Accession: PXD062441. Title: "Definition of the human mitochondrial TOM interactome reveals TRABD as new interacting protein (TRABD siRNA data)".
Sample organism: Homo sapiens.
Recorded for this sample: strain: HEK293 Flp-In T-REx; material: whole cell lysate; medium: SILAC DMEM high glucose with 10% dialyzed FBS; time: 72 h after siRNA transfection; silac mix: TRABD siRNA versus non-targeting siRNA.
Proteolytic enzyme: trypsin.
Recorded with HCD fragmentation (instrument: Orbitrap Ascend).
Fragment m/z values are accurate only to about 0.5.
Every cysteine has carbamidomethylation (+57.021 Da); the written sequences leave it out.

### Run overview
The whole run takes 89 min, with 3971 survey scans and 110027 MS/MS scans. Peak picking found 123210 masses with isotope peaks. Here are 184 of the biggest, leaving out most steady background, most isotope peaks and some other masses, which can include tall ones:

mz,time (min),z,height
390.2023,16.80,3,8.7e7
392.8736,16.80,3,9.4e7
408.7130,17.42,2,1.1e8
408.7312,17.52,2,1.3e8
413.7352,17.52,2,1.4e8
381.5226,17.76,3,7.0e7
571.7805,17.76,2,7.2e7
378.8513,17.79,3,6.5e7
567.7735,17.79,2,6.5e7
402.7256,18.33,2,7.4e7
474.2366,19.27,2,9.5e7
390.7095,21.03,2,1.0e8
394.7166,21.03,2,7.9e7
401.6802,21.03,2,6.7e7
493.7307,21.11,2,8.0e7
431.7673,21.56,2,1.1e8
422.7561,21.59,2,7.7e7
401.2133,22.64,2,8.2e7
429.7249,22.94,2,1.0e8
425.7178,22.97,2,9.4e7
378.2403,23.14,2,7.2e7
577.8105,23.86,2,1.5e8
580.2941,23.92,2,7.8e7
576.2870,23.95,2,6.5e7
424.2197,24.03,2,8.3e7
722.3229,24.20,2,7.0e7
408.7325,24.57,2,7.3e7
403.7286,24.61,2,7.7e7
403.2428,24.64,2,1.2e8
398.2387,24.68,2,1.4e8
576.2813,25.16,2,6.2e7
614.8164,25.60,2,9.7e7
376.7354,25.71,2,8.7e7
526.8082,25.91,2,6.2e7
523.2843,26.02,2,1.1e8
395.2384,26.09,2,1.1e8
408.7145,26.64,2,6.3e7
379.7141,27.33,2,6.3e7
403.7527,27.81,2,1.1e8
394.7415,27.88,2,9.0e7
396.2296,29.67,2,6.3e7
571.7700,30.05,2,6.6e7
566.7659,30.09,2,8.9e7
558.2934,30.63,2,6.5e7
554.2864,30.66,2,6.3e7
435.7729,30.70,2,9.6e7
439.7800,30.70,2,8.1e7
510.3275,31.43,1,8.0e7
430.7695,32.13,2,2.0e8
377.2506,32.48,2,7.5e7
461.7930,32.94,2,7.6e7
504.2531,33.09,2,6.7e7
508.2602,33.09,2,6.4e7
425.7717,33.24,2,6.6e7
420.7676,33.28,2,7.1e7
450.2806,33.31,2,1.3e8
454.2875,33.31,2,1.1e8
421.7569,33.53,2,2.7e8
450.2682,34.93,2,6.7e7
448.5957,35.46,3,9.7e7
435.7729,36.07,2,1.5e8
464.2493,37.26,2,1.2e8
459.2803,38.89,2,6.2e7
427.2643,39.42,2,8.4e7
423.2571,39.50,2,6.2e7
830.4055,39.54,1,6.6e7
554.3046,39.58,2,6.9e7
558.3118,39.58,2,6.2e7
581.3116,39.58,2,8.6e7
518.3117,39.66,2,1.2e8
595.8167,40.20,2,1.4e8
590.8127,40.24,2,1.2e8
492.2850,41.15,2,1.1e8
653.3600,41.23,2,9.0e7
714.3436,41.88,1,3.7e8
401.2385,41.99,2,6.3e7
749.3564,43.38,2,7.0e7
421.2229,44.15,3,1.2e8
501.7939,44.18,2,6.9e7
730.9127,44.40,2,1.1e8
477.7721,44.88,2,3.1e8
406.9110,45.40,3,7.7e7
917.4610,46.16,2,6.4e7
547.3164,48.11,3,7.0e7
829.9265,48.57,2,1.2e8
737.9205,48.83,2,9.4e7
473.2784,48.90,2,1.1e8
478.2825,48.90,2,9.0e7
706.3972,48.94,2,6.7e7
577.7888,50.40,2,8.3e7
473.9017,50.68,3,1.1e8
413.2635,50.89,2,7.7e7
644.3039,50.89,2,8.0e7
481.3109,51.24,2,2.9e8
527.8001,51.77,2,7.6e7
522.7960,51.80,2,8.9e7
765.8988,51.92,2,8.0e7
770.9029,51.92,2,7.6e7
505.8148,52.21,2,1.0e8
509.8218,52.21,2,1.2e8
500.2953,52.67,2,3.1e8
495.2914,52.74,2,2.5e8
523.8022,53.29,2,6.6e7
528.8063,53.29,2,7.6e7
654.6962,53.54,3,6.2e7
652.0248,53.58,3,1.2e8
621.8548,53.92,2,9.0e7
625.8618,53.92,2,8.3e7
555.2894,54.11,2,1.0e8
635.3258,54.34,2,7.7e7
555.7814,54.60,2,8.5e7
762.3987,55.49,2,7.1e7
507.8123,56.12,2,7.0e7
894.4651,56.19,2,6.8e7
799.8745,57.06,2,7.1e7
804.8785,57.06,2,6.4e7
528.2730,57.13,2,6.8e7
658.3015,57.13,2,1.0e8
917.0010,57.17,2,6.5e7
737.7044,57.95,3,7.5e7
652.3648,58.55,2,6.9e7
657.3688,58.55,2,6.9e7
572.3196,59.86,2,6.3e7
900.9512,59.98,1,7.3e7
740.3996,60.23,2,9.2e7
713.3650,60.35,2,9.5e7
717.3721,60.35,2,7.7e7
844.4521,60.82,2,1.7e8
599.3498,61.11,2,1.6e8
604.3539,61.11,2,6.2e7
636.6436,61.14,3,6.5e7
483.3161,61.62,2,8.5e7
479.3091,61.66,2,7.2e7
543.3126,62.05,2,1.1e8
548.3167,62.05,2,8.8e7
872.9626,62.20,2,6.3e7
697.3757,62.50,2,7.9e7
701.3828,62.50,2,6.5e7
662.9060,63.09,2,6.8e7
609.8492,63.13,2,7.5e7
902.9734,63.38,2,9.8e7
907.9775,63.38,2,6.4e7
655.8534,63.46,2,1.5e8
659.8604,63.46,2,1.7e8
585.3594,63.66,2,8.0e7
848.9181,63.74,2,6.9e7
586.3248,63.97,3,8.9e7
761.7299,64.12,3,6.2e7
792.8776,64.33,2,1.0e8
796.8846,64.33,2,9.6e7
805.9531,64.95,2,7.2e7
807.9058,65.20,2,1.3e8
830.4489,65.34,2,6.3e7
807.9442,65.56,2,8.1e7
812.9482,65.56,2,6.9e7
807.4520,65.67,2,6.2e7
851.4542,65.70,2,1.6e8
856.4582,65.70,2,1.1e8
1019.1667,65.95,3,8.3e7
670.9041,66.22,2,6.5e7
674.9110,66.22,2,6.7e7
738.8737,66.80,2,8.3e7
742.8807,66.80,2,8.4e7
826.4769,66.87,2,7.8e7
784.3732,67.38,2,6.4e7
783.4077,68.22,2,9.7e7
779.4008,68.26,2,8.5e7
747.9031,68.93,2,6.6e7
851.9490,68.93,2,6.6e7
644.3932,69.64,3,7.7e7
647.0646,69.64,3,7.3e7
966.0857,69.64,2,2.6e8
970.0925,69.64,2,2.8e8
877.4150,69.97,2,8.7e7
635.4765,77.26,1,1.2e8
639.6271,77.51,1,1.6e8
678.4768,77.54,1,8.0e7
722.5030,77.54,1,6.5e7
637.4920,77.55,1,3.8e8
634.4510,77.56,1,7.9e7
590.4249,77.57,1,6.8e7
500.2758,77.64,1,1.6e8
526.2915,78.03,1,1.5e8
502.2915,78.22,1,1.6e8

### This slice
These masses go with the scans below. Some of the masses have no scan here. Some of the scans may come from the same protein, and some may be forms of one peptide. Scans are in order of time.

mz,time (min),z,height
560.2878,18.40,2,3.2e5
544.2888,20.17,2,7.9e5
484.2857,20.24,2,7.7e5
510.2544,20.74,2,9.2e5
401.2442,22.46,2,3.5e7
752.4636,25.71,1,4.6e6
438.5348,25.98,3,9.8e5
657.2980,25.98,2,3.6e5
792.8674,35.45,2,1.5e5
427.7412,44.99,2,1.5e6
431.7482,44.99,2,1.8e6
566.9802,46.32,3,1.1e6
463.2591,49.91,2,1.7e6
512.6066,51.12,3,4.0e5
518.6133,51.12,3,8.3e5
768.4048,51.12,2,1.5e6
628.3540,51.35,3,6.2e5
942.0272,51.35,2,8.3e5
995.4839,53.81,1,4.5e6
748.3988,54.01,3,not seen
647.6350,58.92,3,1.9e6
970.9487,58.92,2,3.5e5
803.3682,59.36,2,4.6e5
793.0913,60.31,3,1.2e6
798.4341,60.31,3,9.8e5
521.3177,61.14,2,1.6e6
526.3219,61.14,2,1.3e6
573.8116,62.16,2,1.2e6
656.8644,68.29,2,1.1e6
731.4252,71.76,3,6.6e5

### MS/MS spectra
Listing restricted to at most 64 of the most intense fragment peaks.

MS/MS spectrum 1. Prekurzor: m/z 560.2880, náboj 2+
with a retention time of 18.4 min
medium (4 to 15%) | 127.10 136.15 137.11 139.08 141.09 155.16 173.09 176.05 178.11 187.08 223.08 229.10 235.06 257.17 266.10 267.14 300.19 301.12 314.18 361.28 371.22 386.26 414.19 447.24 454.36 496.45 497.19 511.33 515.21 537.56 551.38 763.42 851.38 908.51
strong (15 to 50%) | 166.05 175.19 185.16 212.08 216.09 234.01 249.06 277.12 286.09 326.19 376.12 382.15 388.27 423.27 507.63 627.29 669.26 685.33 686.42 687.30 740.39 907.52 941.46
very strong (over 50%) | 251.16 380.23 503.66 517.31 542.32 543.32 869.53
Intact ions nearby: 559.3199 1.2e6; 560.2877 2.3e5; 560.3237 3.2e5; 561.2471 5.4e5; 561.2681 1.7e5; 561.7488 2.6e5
Candidates: {"IHEATGMPAGK[+8.0142]": "99%"}
Protein: Splicing factor 3A subunit 1 (SF3A1, Q15459)
Fragment assignments:
155.16	y1
212.08	y2
511.33	y5
669.26	y7
740.39	y8
869.53	y9
503.66	y10++
251.16	b2
137.11	y1-H2O
851.38	y9-H2O
223.08	a2
423.27	a4
380.23	y4 or b3
551.38	precursor-H2O++

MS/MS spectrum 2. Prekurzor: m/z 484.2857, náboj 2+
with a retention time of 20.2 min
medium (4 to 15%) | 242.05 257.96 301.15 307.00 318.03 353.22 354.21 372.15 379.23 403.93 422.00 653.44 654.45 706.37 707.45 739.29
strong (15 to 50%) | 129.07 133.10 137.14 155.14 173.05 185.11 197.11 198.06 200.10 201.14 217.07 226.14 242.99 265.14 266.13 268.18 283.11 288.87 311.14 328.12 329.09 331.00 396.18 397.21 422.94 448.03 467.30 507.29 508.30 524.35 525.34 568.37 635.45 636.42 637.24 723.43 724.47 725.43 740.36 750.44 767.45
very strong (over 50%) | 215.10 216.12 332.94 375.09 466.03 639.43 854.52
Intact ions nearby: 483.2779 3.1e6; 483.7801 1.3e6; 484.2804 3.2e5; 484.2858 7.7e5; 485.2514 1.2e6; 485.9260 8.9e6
Candidates: {"ISQATAQIK[+8.0142]": "99%"}
Protein: Syntaxin-12 (STX12, Q86Y82)
Fragment assignments:
155.14	y1
268.18	y2
396.18	y3
467.30	y4
568.37	y5
639.43	y6
767.45	y7
854.52	y8
201.14	b2
329.09	b3
137.14	y1-H2O
379.23	y3-NH3
750.44	y7-NH3
311.14	b3-H2O
173.05	a2
301.15	a3

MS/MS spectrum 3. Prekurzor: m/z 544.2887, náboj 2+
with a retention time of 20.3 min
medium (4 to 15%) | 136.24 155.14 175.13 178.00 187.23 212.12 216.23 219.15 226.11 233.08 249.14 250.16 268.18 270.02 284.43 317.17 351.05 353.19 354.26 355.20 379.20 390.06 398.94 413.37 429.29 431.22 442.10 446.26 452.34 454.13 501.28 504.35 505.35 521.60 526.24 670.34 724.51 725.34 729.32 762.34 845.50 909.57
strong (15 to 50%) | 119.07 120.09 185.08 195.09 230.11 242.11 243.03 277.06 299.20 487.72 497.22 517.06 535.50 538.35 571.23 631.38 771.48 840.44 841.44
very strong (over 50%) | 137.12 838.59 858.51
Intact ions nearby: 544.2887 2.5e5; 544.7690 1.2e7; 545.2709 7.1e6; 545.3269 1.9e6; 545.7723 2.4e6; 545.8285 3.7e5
Candidates: {"TQSTVESLSK[+8.0142]": "99%"}
Protein: Glycerol kinase (GK, P32189) (or a close relative)
Fragment assignments:
155.14	y1
242.11	y2
355.20	y3
442.10	y4
571.23	y5
670.34	y6
771.48	y7
858.51	y8
230.11	b2
317.17	b3
517.06	b5
137.12	y1-H2O
840.44	y8-H2O
841.44	y8-NH3
212.12	b2-H2O
299.20	b3-H2O
535.50	precursor-H2O++

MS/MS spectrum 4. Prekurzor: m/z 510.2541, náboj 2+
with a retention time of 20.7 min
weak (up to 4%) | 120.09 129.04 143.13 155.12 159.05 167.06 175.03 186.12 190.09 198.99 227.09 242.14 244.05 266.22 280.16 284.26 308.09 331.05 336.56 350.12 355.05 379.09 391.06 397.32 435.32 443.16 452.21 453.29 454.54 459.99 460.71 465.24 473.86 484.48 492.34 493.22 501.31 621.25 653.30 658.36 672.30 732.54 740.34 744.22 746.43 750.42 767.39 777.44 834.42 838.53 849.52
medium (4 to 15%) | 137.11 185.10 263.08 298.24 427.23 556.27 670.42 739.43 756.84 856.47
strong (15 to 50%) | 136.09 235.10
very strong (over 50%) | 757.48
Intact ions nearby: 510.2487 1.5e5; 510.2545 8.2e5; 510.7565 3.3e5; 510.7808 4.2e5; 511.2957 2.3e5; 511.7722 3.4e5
Candidates: {"DFQTETIR[+10.0083]": "98%"}
Protein: UBX domain-containing protein 7 (UBXN7, O94888)
Fragment assignments:
185.10	y1
298.24	y2
757.48	y6
263.08	b2
492.34	b4
280.16	y2-H2O
739.43	y6-H2O
235.10	a2
501.31	precursor-H2O++
120.09	F immonium
493.22	b4 13C

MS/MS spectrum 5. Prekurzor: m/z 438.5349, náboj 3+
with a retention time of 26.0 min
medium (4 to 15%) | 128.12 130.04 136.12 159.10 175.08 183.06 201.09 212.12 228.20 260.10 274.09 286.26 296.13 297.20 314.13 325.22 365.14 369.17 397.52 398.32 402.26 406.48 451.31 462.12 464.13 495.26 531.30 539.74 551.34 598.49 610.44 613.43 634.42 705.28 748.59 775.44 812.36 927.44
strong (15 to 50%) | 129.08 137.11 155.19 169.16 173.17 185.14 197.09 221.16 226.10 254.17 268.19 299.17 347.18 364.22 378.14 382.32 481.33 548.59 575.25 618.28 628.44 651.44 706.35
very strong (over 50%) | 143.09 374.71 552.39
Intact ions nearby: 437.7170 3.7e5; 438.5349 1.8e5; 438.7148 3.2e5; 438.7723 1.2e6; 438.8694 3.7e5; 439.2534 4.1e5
Candidates: {"VTWDGHSGSMAR[+10.0083]": "99%"}
Protein: Splicing factor 3A subunit 1 (SF3A1, Q15459)
Fragment assignments:
185.14	y1
531.30	y5
618.28	y6
378.14	y7++
812.36	y8
201.09	b2
183.06	b2-H2O
173.17	a2
464.13	y9++ or b9++
927.44	y9 or b9
159.10	W immonium

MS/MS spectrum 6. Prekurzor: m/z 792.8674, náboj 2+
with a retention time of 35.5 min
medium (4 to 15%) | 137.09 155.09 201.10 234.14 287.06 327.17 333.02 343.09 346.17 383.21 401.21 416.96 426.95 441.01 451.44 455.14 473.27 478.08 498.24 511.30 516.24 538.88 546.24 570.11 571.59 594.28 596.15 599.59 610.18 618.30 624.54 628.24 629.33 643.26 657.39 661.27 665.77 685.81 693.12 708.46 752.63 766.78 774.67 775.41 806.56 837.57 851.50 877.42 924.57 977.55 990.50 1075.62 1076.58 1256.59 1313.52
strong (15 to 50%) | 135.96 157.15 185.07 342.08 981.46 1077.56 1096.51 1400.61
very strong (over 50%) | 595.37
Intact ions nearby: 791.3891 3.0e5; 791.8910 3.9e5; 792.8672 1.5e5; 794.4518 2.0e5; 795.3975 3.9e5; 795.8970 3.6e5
Candidates: {"LASGCDGSEIPDEVK[+8.0142]": "99%"}
Protein: STE20/SPS1-related proline-alanine-rich protein kinase (STK39, Q9UEW8)
Fragment assignments:
155.09	y1
383.21	y3
498.24	y4
595.37	y5
708.46	y6
837.57	y7
924.57	y8
981.46	y9
1096.51	y10
1256.59	y11
657.39	y12++
1400.61	y13
185.07	b2
661.27	b7
877.42	b9
990.50	b10
643.26	b7-H2O
157.15	a2
1313.52	y12 or b13-H2O

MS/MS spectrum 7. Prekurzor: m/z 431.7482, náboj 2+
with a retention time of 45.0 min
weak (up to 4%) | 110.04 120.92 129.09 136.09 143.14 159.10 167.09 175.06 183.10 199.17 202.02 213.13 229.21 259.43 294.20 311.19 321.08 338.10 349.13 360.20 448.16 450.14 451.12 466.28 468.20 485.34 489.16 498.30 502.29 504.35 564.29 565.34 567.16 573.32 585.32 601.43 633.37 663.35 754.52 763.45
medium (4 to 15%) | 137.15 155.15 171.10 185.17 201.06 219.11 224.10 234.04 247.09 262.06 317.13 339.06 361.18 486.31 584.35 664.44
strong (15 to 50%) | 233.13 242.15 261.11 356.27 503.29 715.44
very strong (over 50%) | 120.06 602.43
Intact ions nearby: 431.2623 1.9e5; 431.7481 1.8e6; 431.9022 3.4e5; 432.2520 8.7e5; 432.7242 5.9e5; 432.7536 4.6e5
Candidates: {"FLVFNSK[+8.0142]": "99%"}
Protein: Glycerol kinase (GK, P32189) (or a close relative)
Fragment assignments:
155.15	y1
242.15	y2
356.27	y3
503.29	y4
602.43	y5
715.44	y6
261.11	b2
360.20	b3
137.15	y1-H2O
485.34	y4-H2O
486.31	y4-NH3
584.35	y5-H2O
233.13	a2
504.35	y4 13C

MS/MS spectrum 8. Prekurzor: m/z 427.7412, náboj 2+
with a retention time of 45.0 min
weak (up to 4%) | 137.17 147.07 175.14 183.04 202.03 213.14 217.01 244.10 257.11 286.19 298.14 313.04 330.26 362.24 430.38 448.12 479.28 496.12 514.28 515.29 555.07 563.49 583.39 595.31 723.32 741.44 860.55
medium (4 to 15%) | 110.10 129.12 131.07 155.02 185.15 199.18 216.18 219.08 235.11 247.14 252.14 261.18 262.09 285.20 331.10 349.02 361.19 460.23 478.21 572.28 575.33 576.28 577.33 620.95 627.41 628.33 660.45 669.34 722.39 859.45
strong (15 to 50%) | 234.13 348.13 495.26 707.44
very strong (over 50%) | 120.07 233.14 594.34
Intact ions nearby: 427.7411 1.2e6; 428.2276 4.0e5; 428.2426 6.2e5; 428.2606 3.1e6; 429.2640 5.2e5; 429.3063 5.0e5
Against scan 7, the neutral mass is about 8.01 Da lighter. The peaks in common include scan 7's b2. Moved by the same mass: that scan's y1 to 147.07, y2 to 234.13, y3 to 348.13, y4 to 495.26, y5 to 594.34.
Candidates: {"FLVFNSK": "99%"}
Protein: Glycerol kinase (GK, P32189) (or a close relative)
Fragment assignments:
147.07	y1
234.13	y2
348.13	y3
495.26	y4
594.34	y5
707.44	y6
261.18	b2
129.12	y1-H2O
216.18	y2-H2O
330.26	y3-H2O
331.10	y3-NH3
478.21	y4-NH3
577.33	y5-NH3
233.14	a2
496.12	y4 13C
595.31	y5 13C

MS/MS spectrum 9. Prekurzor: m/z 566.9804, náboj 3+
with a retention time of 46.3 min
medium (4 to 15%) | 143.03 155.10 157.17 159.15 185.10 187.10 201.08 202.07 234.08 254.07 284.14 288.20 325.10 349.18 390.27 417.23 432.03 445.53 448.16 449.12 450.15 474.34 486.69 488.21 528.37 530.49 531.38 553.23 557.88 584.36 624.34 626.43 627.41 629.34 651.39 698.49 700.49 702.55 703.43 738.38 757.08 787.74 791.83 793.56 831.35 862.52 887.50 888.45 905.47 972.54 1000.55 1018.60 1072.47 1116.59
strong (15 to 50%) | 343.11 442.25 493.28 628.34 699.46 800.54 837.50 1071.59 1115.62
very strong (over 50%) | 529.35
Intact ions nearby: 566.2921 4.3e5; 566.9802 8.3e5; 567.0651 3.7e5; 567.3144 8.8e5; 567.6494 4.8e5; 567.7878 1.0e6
Candidates: {"VSNFK[+8.0142]PGVYAVSVTGR[+10.0083]": "99%"}
Protein: Transcription elongation factor SPT4 (SUPT4H1, P63272)
Fragment assignments:
185.10	y1
343.11	y3
442.25	y4
529.35	y5
628.34	y6
699.46	y7
862.52	y8
1018.60	y10
1115.62	y11
626.43	y12++
757.08	y14++
800.54	y15++
187.10	b2
448.16	b4
584.36	b5
738.38	b7
837.50	b8
1000.55	b9
1071.59	b10
325.10	y3-H2O
284.14	b3-NH3
159.15	a2
530.49	y5 13C
700.49	y7 13C
1072.47	b10 13C
1116.59	y11 13C

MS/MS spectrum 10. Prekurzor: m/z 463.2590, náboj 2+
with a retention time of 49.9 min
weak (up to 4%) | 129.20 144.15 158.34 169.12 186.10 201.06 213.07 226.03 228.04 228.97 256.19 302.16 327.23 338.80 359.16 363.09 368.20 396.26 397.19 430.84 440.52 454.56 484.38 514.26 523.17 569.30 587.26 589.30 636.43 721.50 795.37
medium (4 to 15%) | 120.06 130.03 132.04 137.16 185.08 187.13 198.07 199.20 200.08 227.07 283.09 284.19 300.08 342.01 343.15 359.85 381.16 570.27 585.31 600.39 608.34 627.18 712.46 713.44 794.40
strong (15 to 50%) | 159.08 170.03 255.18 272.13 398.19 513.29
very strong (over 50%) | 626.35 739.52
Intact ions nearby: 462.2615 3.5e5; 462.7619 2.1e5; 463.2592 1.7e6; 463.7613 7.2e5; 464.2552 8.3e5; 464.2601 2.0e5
Candidates: {"WLLDNVR[+10.0083]": "99%"}
Protein: Glycerol kinase (GK, P32189) (or a close relative)
Fragment assignments:
185.08	y1
284.19	y2
398.19	y3
513.29	y4
626.35	y5
739.52	y6
300.08	b2
381.16	y3-NH3
608.34	y5-H2O
721.50	y6-H2O
272.13	a2
713.44	a6
514.26	y4 13C
627.18	y5 13C

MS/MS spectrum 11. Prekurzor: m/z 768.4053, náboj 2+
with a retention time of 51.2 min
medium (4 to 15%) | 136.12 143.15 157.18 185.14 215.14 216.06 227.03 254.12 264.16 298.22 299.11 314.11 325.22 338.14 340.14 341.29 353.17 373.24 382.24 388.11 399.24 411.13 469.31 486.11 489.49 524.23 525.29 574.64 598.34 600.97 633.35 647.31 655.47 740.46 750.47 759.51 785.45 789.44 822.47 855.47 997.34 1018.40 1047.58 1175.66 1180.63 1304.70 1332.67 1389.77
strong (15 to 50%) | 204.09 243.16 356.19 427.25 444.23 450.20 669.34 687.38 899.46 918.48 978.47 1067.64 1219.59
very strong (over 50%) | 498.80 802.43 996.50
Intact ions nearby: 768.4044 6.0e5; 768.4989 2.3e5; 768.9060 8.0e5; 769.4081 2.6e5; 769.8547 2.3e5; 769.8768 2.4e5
Candidates: {"RTDIFGVEETAIGK": "99%"}
Protein: Splicing factor 3A subunit 1 (SF3A1, Q15459)
Fragment assignments:
204.09	y2
489.49	y5
373.24	b3
633.35	b5
789.44	b7
918.48	b8
1047.58	b9
524.23	b9++
1219.59	b11
1332.67	b12
1389.77	b13
356.19	b3-NH3
469.31	b4-NH3
1304.70	a12
759.51	precursor-H2O++

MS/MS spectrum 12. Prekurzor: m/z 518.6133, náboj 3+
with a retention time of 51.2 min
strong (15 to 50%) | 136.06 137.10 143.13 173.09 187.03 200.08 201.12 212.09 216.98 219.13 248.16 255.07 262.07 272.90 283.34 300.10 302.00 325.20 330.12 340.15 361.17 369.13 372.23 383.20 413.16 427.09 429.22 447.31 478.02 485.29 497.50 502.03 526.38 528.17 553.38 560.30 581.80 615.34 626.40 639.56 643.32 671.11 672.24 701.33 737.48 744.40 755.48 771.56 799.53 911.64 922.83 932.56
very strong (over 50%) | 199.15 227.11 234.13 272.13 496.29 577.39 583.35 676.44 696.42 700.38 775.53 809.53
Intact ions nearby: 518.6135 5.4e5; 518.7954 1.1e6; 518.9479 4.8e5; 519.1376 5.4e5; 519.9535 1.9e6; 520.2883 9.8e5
Candidates: {"R[+10.0083]TDIFGVEETAIGK[+8.0142]": "99%"}
Protein: Splicing factor 3A subunit 1 (SF3A1, Q15459)
Fragment assignments:
212.09	y2
325.20	y3
626.40	y6
755.48	y7
911.64	y9
383.20	b3
496.29	b4
643.32	b5
799.53	b7
615.34	b11++ or a5
672.24	b12++ or a6
700.38	b6 or b13++

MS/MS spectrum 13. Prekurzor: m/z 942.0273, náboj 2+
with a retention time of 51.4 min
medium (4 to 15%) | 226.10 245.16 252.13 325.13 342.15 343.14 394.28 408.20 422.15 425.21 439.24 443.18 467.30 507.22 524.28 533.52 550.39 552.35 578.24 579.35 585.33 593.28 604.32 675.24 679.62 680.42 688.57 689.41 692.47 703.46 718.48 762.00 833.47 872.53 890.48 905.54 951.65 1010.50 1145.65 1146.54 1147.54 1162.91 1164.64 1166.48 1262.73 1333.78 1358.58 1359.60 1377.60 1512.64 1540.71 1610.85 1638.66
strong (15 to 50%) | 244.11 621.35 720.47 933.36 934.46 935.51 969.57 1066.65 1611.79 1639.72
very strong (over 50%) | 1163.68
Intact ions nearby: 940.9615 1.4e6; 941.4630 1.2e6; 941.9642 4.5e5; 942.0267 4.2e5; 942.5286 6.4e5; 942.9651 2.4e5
Candidates: {"PAGPVQAVPPPPPVPTEPK[+8.0142]": "99%"}
Protein: Splicing factor 3A subunit 1 (SF3A1, Q15459)
Fragment assignments:
252.13	y2
579.35	y5
872.53	y8
969.57	y9
1066.65	y10
1163.68	y11
1262.73	y12
1333.78	y13
226.10	b3
422.15	b5
550.39	b6
621.35	b7
720.47	b8
951.65	y9-H2O
1145.65	y11-H2O
604.32	b7-NH3
703.46	b8-NH3
394.28	a5
593.28	a7
692.47	a8
933.36	precursor-H2O++
1164.64	y11 13C

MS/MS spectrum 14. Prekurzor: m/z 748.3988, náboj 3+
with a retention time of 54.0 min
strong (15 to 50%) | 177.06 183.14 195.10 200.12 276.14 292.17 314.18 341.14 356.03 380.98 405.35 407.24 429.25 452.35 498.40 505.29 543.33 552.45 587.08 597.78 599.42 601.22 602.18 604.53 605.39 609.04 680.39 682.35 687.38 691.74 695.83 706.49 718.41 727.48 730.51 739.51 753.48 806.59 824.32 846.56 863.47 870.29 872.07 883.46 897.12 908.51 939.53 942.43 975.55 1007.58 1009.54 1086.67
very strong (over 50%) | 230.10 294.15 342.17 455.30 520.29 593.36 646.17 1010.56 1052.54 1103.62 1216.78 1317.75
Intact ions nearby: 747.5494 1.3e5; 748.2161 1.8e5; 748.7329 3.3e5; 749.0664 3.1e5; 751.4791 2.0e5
Candidates: {"TQQAAQANITLQEQIEAIHK[+8.0142]": "99%"}
Protein: Splicing factor 3A subunit 1 (SF3A1, Q15459)
Fragment assignments:
292.17	y2
405.35	y3
605.39	y5
718.41	y6
846.56	y7
975.55	y8
1103.62	y9
552.45	y9++
1216.78	y10
609.04	y10++
1317.75	y11
1007.58	y18++
230.10	b2
429.25	b4
505.29	b10-H2O++

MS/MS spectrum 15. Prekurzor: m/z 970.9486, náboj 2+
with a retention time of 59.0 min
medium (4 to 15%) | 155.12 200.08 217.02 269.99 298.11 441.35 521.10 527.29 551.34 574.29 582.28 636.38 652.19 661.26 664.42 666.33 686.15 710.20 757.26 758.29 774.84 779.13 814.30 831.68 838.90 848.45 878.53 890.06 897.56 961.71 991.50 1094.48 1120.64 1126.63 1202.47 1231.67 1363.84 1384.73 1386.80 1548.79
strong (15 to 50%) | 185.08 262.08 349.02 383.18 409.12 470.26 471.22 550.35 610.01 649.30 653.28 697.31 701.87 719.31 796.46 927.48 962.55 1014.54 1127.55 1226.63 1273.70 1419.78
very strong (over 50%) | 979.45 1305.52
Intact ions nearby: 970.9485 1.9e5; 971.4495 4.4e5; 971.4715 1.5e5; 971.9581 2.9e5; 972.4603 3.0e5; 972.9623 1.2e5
Candidates: {"FNFLNPNDPYHAYYR[+10.0083]": "99%"}
Protein: Splicing factor 3A subunit 1 (SF3A1, Q15459)
Fragment assignments:
185.08	y1
582.28	y4
719.31	y5
979.45	y7
1094.48	y8
1305.52	y10
653.28	y10++
710.20	y11++
897.56	y14++
262.08	b2
409.12	b3
636.38	b5

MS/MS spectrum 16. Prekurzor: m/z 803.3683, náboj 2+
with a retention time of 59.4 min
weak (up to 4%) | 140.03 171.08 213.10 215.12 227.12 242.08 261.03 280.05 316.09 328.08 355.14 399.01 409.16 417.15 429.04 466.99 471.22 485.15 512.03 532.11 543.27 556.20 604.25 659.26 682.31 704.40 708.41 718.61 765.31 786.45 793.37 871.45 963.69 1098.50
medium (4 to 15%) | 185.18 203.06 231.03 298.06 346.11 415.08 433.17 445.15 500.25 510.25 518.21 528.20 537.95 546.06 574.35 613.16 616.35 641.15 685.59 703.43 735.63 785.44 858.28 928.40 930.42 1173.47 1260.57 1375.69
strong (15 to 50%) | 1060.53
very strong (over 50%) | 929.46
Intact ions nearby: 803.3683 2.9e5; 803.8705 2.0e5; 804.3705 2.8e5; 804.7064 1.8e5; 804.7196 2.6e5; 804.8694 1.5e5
Candidates: {"TEDSLMPEEEFLR[+10.0083]": "99%"}
Protein: Splicing factor 3A subunit 1 (SF3A1, Q15459)
Fragment assignments:
185.18	y1
298.06	y2
445.15	y3
574.35	y4
703.43	y5
929.46	y7
1060.53	y8
1173.47	y9
1260.57	y10
1375.69	y11
231.03	b2
346.11	b3
433.17	b4
213.10	b2-H2O
328.08	b3-H2O
415.08	b4-H2O
528.20	b5-H2O
659.26	b6-H2O
203.06	a2
518.21	a5
704.40	y5 13C
930.42	y7 13C

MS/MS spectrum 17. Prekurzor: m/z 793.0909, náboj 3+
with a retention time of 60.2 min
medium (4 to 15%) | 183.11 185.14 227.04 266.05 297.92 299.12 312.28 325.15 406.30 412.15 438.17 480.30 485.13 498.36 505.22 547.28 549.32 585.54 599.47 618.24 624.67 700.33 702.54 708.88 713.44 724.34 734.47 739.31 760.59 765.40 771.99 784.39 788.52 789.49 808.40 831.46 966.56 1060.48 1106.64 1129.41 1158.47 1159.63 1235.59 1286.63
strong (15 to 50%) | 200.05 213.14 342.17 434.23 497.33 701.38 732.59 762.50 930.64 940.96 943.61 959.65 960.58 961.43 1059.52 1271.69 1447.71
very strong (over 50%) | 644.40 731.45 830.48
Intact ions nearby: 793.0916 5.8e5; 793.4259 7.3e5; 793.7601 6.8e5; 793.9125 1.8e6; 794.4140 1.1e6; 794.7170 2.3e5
Candidates: {"ASKPLPPAPAPDEYLVSPITGEK": "98%"}
Protein: Splicing factor 3A subunit 1 (SF3A1, Q15459)
Fragment assignments:
434.23	y4
547.28	y5
644.40	y6
731.45	y7
830.48	y8
943.61	y9
1106.64	y10
1235.59	y11
618.24	y11++
1447.71	y13
724.34	y13++
808.40	y15++
940.96	y18++
497.33	b5
297.92	b6++
762.50	b8
930.64	b10
1271.69	b13
713.44	y7-H2O
480.30	b5-NH3
708.88	b14-H2O++
765.40	b15-H2O++
734.47	a8 or y21-H2O+++
732.59	y7 13C
831.46	y8 13C

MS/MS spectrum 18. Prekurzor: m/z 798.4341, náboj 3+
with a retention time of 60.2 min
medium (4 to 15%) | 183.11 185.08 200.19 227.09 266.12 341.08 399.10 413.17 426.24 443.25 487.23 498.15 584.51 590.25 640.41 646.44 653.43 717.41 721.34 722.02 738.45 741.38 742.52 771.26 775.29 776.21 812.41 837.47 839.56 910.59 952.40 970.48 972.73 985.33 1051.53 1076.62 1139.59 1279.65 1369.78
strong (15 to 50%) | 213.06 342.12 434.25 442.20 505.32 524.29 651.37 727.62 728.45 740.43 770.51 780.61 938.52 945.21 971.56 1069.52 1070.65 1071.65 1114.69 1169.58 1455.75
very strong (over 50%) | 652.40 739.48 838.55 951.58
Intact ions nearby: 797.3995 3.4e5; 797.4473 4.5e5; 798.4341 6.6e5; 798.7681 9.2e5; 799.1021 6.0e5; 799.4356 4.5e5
Candidates: {"ASK[+8.0142]PLPPAPAPDEYLVSPITGEK[+8.0142]": "99%"}
Protein: Splicing factor 3A subunit 1 (SF3A1, Q15459)
Fragment assignments:
341.08	y3
442.20	y4
652.40	y6
739.48	y7
838.55	y8
951.58	y9
1114.69	y10
1455.75	y13
728.45	y13++
812.41	y15++
945.21	y18++
505.32	b5
770.51	b8
434.25	b9++
938.52	b10
1279.65	b13
640.41	b13++
722.02	b14++
487.23	b5-H2O
742.52	a8
910.59	a10
443.25	y4 13C
653.43	y6 13C
740.43	y7 13C
839.56	y8 13C
952.40	y9 13C

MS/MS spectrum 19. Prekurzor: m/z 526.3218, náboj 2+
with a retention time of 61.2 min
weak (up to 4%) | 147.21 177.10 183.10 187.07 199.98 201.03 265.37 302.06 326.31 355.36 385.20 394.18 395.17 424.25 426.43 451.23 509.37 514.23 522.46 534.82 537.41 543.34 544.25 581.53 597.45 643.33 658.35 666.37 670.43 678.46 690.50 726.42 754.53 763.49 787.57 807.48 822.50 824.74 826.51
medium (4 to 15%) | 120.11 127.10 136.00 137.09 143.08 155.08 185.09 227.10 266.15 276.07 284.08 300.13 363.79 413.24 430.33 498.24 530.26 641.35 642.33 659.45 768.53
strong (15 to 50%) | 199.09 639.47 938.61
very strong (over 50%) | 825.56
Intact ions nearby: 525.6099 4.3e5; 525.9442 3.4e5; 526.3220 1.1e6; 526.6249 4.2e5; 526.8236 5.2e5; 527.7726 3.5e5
Candidates: {"LLGELLLDR[+10.0083]": "90%", "LLGELILDR[+10.0083]": "5%"}
These differ only by I and L, which have the same mass.
Protein: Calcium-binding protein 39 (CAB39, Q9Y376) (or a close relative)
Fragment assignments under the best match:
185.09	y1
300.13	y2
768.53	y6
825.56	y7
938.61	y8
227.10	b2
284.08	b3
807.48	y7-H2O
266.15	b3-H2O
199.09	a2
413.24	y3 or b4
639.47	y5 or b6
826.51	y7 13C

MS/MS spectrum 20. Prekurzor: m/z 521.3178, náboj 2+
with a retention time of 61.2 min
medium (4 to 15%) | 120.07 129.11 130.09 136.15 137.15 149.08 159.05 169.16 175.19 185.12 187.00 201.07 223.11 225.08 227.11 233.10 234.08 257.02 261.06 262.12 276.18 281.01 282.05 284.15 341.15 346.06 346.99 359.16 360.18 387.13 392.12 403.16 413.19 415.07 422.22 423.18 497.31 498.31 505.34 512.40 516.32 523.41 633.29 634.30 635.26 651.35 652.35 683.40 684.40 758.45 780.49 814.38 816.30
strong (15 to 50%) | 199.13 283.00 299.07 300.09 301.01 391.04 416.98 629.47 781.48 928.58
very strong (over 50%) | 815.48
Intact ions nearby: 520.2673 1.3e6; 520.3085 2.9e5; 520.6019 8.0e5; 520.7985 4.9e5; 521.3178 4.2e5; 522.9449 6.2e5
Candidates: {"LLGELILDR": "50%", "LLGELLLDR": "50%"}
These differ only by I and L, which have the same mass.
Protein: Calcium-binding protein 39 (CAB39, Q9Y376) (or a close relative)
Fragment assignments under the best match:
175.19	y1
403.16	y3
516.32	y4
629.47	y5
758.45	y6
815.48	y7
928.58	y8
227.11	b2
413.19	b4
199.13	a2
512.40	precursor-H2O++
816.30	y7 13C

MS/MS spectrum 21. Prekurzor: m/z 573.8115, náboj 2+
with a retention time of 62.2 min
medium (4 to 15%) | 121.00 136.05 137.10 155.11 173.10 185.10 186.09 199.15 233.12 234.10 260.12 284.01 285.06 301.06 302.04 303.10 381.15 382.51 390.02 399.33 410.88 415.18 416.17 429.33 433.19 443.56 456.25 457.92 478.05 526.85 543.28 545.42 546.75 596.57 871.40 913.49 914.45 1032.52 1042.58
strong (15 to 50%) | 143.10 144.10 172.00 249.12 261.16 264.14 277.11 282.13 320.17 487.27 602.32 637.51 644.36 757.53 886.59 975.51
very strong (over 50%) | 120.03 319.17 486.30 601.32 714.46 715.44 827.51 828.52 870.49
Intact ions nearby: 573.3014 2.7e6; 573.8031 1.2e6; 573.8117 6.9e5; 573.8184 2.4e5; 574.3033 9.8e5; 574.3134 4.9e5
Candidates: {"FELLTNFPR[+10.0083]": "99%"}
Protein: UBX domain-containing protein 7 (UBXN7, O94888)
Fragment assignments:
185.10	y1
282.13	y2
429.33	y3
543.28	y4
644.36	y5
757.53	y6
870.49	y7
277.11	b2
264.14	y2-H2O
260.12	b2-NH3
249.12	a2
871.40	y7 13C

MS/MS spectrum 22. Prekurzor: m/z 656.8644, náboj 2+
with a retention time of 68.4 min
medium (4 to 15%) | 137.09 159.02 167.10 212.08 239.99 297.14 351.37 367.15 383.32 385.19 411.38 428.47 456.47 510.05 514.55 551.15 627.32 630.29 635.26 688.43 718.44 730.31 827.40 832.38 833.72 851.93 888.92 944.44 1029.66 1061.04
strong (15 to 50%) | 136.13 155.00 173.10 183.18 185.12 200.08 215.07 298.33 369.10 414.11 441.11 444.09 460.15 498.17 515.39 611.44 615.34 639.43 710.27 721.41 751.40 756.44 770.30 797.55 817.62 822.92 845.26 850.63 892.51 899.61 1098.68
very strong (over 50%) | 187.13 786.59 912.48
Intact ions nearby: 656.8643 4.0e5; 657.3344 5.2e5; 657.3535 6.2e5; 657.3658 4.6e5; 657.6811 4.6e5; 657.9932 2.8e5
Candidates: {"DVAQIFNNILR[+10.0083]": "99%"}
Protein: Calcium-binding protein 39 (CAB39, Q9Y376)
Fragment assignments:
185.12	y1
298.33	y2
411.38	y3
639.43	y5
786.59	y6
899.61	y7
514.55	y8++
1098.68	y9
215.07	b2
414.11	b4
167.10	y1-H2O
187.13	a2

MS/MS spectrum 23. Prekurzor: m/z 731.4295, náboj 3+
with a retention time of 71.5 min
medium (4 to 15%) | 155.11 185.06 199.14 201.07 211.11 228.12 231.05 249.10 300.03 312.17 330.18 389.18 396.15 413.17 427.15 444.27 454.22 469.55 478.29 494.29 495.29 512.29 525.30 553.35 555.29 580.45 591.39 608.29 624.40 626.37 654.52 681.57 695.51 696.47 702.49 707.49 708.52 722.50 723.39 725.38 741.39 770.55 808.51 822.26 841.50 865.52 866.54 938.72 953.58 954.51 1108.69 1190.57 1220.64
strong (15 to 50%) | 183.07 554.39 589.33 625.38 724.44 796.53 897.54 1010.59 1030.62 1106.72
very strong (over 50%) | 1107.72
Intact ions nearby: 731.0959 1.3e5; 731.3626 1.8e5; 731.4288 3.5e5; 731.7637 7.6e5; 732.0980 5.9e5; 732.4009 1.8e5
Candidates: {"LNGQVLVFTLPLTDQVSVIK[+8.0142]": "99%"}
Protein: Splicing factor 3A subunit 1 (SF3A1, Q15459)
Fragment assignments:
155.11	y1
454.22	y4
553.35	y5
681.57	y6
796.53	y7
897.54	y8
1010.59	y9
1107.72	y10
554.39	y10++
1220.64	y11
841.50	y15++
228.12	b2
413.17	b4
512.29	b5
625.38	b6
724.44	b7
211.11	b2-NH3
396.15	b4-NH3
494.29	b5-H2O
495.29	b5-NH3
725.38	b7 13C
1108.69	y10 13C

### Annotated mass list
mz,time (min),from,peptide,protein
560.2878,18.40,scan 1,IHEATGMPAGK[+8.0142],SF3A1
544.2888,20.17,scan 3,TQSTVESLSK[+8.0142],GK (or a close relative)
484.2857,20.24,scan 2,ISQATAQIK[+8.0142],STX12
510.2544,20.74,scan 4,DFQTETIR[+10.0083],UBXN7
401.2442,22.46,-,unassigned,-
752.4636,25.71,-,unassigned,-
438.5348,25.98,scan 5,VTWDGHSGSMAR[+10.0083],SF3A1
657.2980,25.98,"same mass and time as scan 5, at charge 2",VTWDGHSGSMAR[+10.0083],SF3A1
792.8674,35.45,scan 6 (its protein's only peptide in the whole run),LASGCDGSEIPDEVK[+8.0142],STK39 (rests on one peptide)
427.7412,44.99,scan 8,FLVFNSK,GK (or a close relative)
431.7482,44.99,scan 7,FLVFNSK[+8.0142],GK (or a close relative)
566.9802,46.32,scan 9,VSNFK[+8.0142]PGVYAVSVTGR[+10.0083],SUPT4H1
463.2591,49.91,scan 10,WLLDNVR[+10.0083],GK (or a close relative)
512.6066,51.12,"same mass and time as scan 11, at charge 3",RTDIFGVEETAIGK,SF3A1
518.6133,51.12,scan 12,R[+10.0083]TDIFGVEETAIGK[+8.0142],SF3A1
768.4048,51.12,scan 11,RTDIFGVEETAIGK,SF3A1
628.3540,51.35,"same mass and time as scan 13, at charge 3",PAGPVQAVPPPPPVPTEPK[+8.0142],SF3A1
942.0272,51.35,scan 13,PAGPVQAVPPPPPVPTEPK[+8.0142],SF3A1
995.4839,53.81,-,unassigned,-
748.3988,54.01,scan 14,TQQAAQANITLQEQIEAIHK[+8.0142],SF3A1
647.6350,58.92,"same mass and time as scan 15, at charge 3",FNFLNPNDPYHAYYR[+10.0083],SF3A1
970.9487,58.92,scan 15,FNFLNPNDPYHAYYR[+10.0083],SF3A1
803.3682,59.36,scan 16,TEDSLMPEEEFLR[+10.0083],SF3A1
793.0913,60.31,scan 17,ASKPLPPAPAPDEYLVSPITGEK,SF3A1
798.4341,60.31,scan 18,ASK[+8.0142]PLPPAPAPDEYLVSPITGEK[+8.0142],SF3A1
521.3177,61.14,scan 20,LLGELILDR (I or L uncertain),CAB39 (or a close relative)
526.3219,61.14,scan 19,LLGELLLDR[+10.0083],CAB39 (or a close relative)
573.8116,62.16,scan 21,FELLTNFPR[+10.0083],UBXN7
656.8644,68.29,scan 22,DVAQIFNNILR[+10.0083],CAB39
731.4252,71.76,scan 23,LNGQVLVFTLPLTDQVSVIK[+8.0142],SF3A1

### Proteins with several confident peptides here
- Scans 1, 5, 11, 12, 13, 14, 15, 16, 17, 18 and 23: 9 peptides of Splicing factor 3A subunit 1 (SF3A1, Q15459). These scans cover residues 2-20, 81-95, 397-419, 473-486, 500-531, 687-699, 722-741 and 744-754 of its 793 residues.
- Scans 3, 7, 8 and 10: 3 peptides of Glycerol kinase (GK, P32189). These scans cover residues 25-31, 119-128 and 156-162 of its 559 residues. Each could also come from a close relative.
- Scans 4 and 21: 2 peptides of UBX domain-containing protein 7 (UBXN7, O94888). These scans cover residues 113-120 and 452-460 of its 489 residues.
- Scans 19, 20 and 22: 3 peptides of Calcium-binding protein 39 (CAB39, Q9Y376). These scans cover residues 97-107 and 232-240 of its 341 residues. 2 of the peptides could also come from a close relative.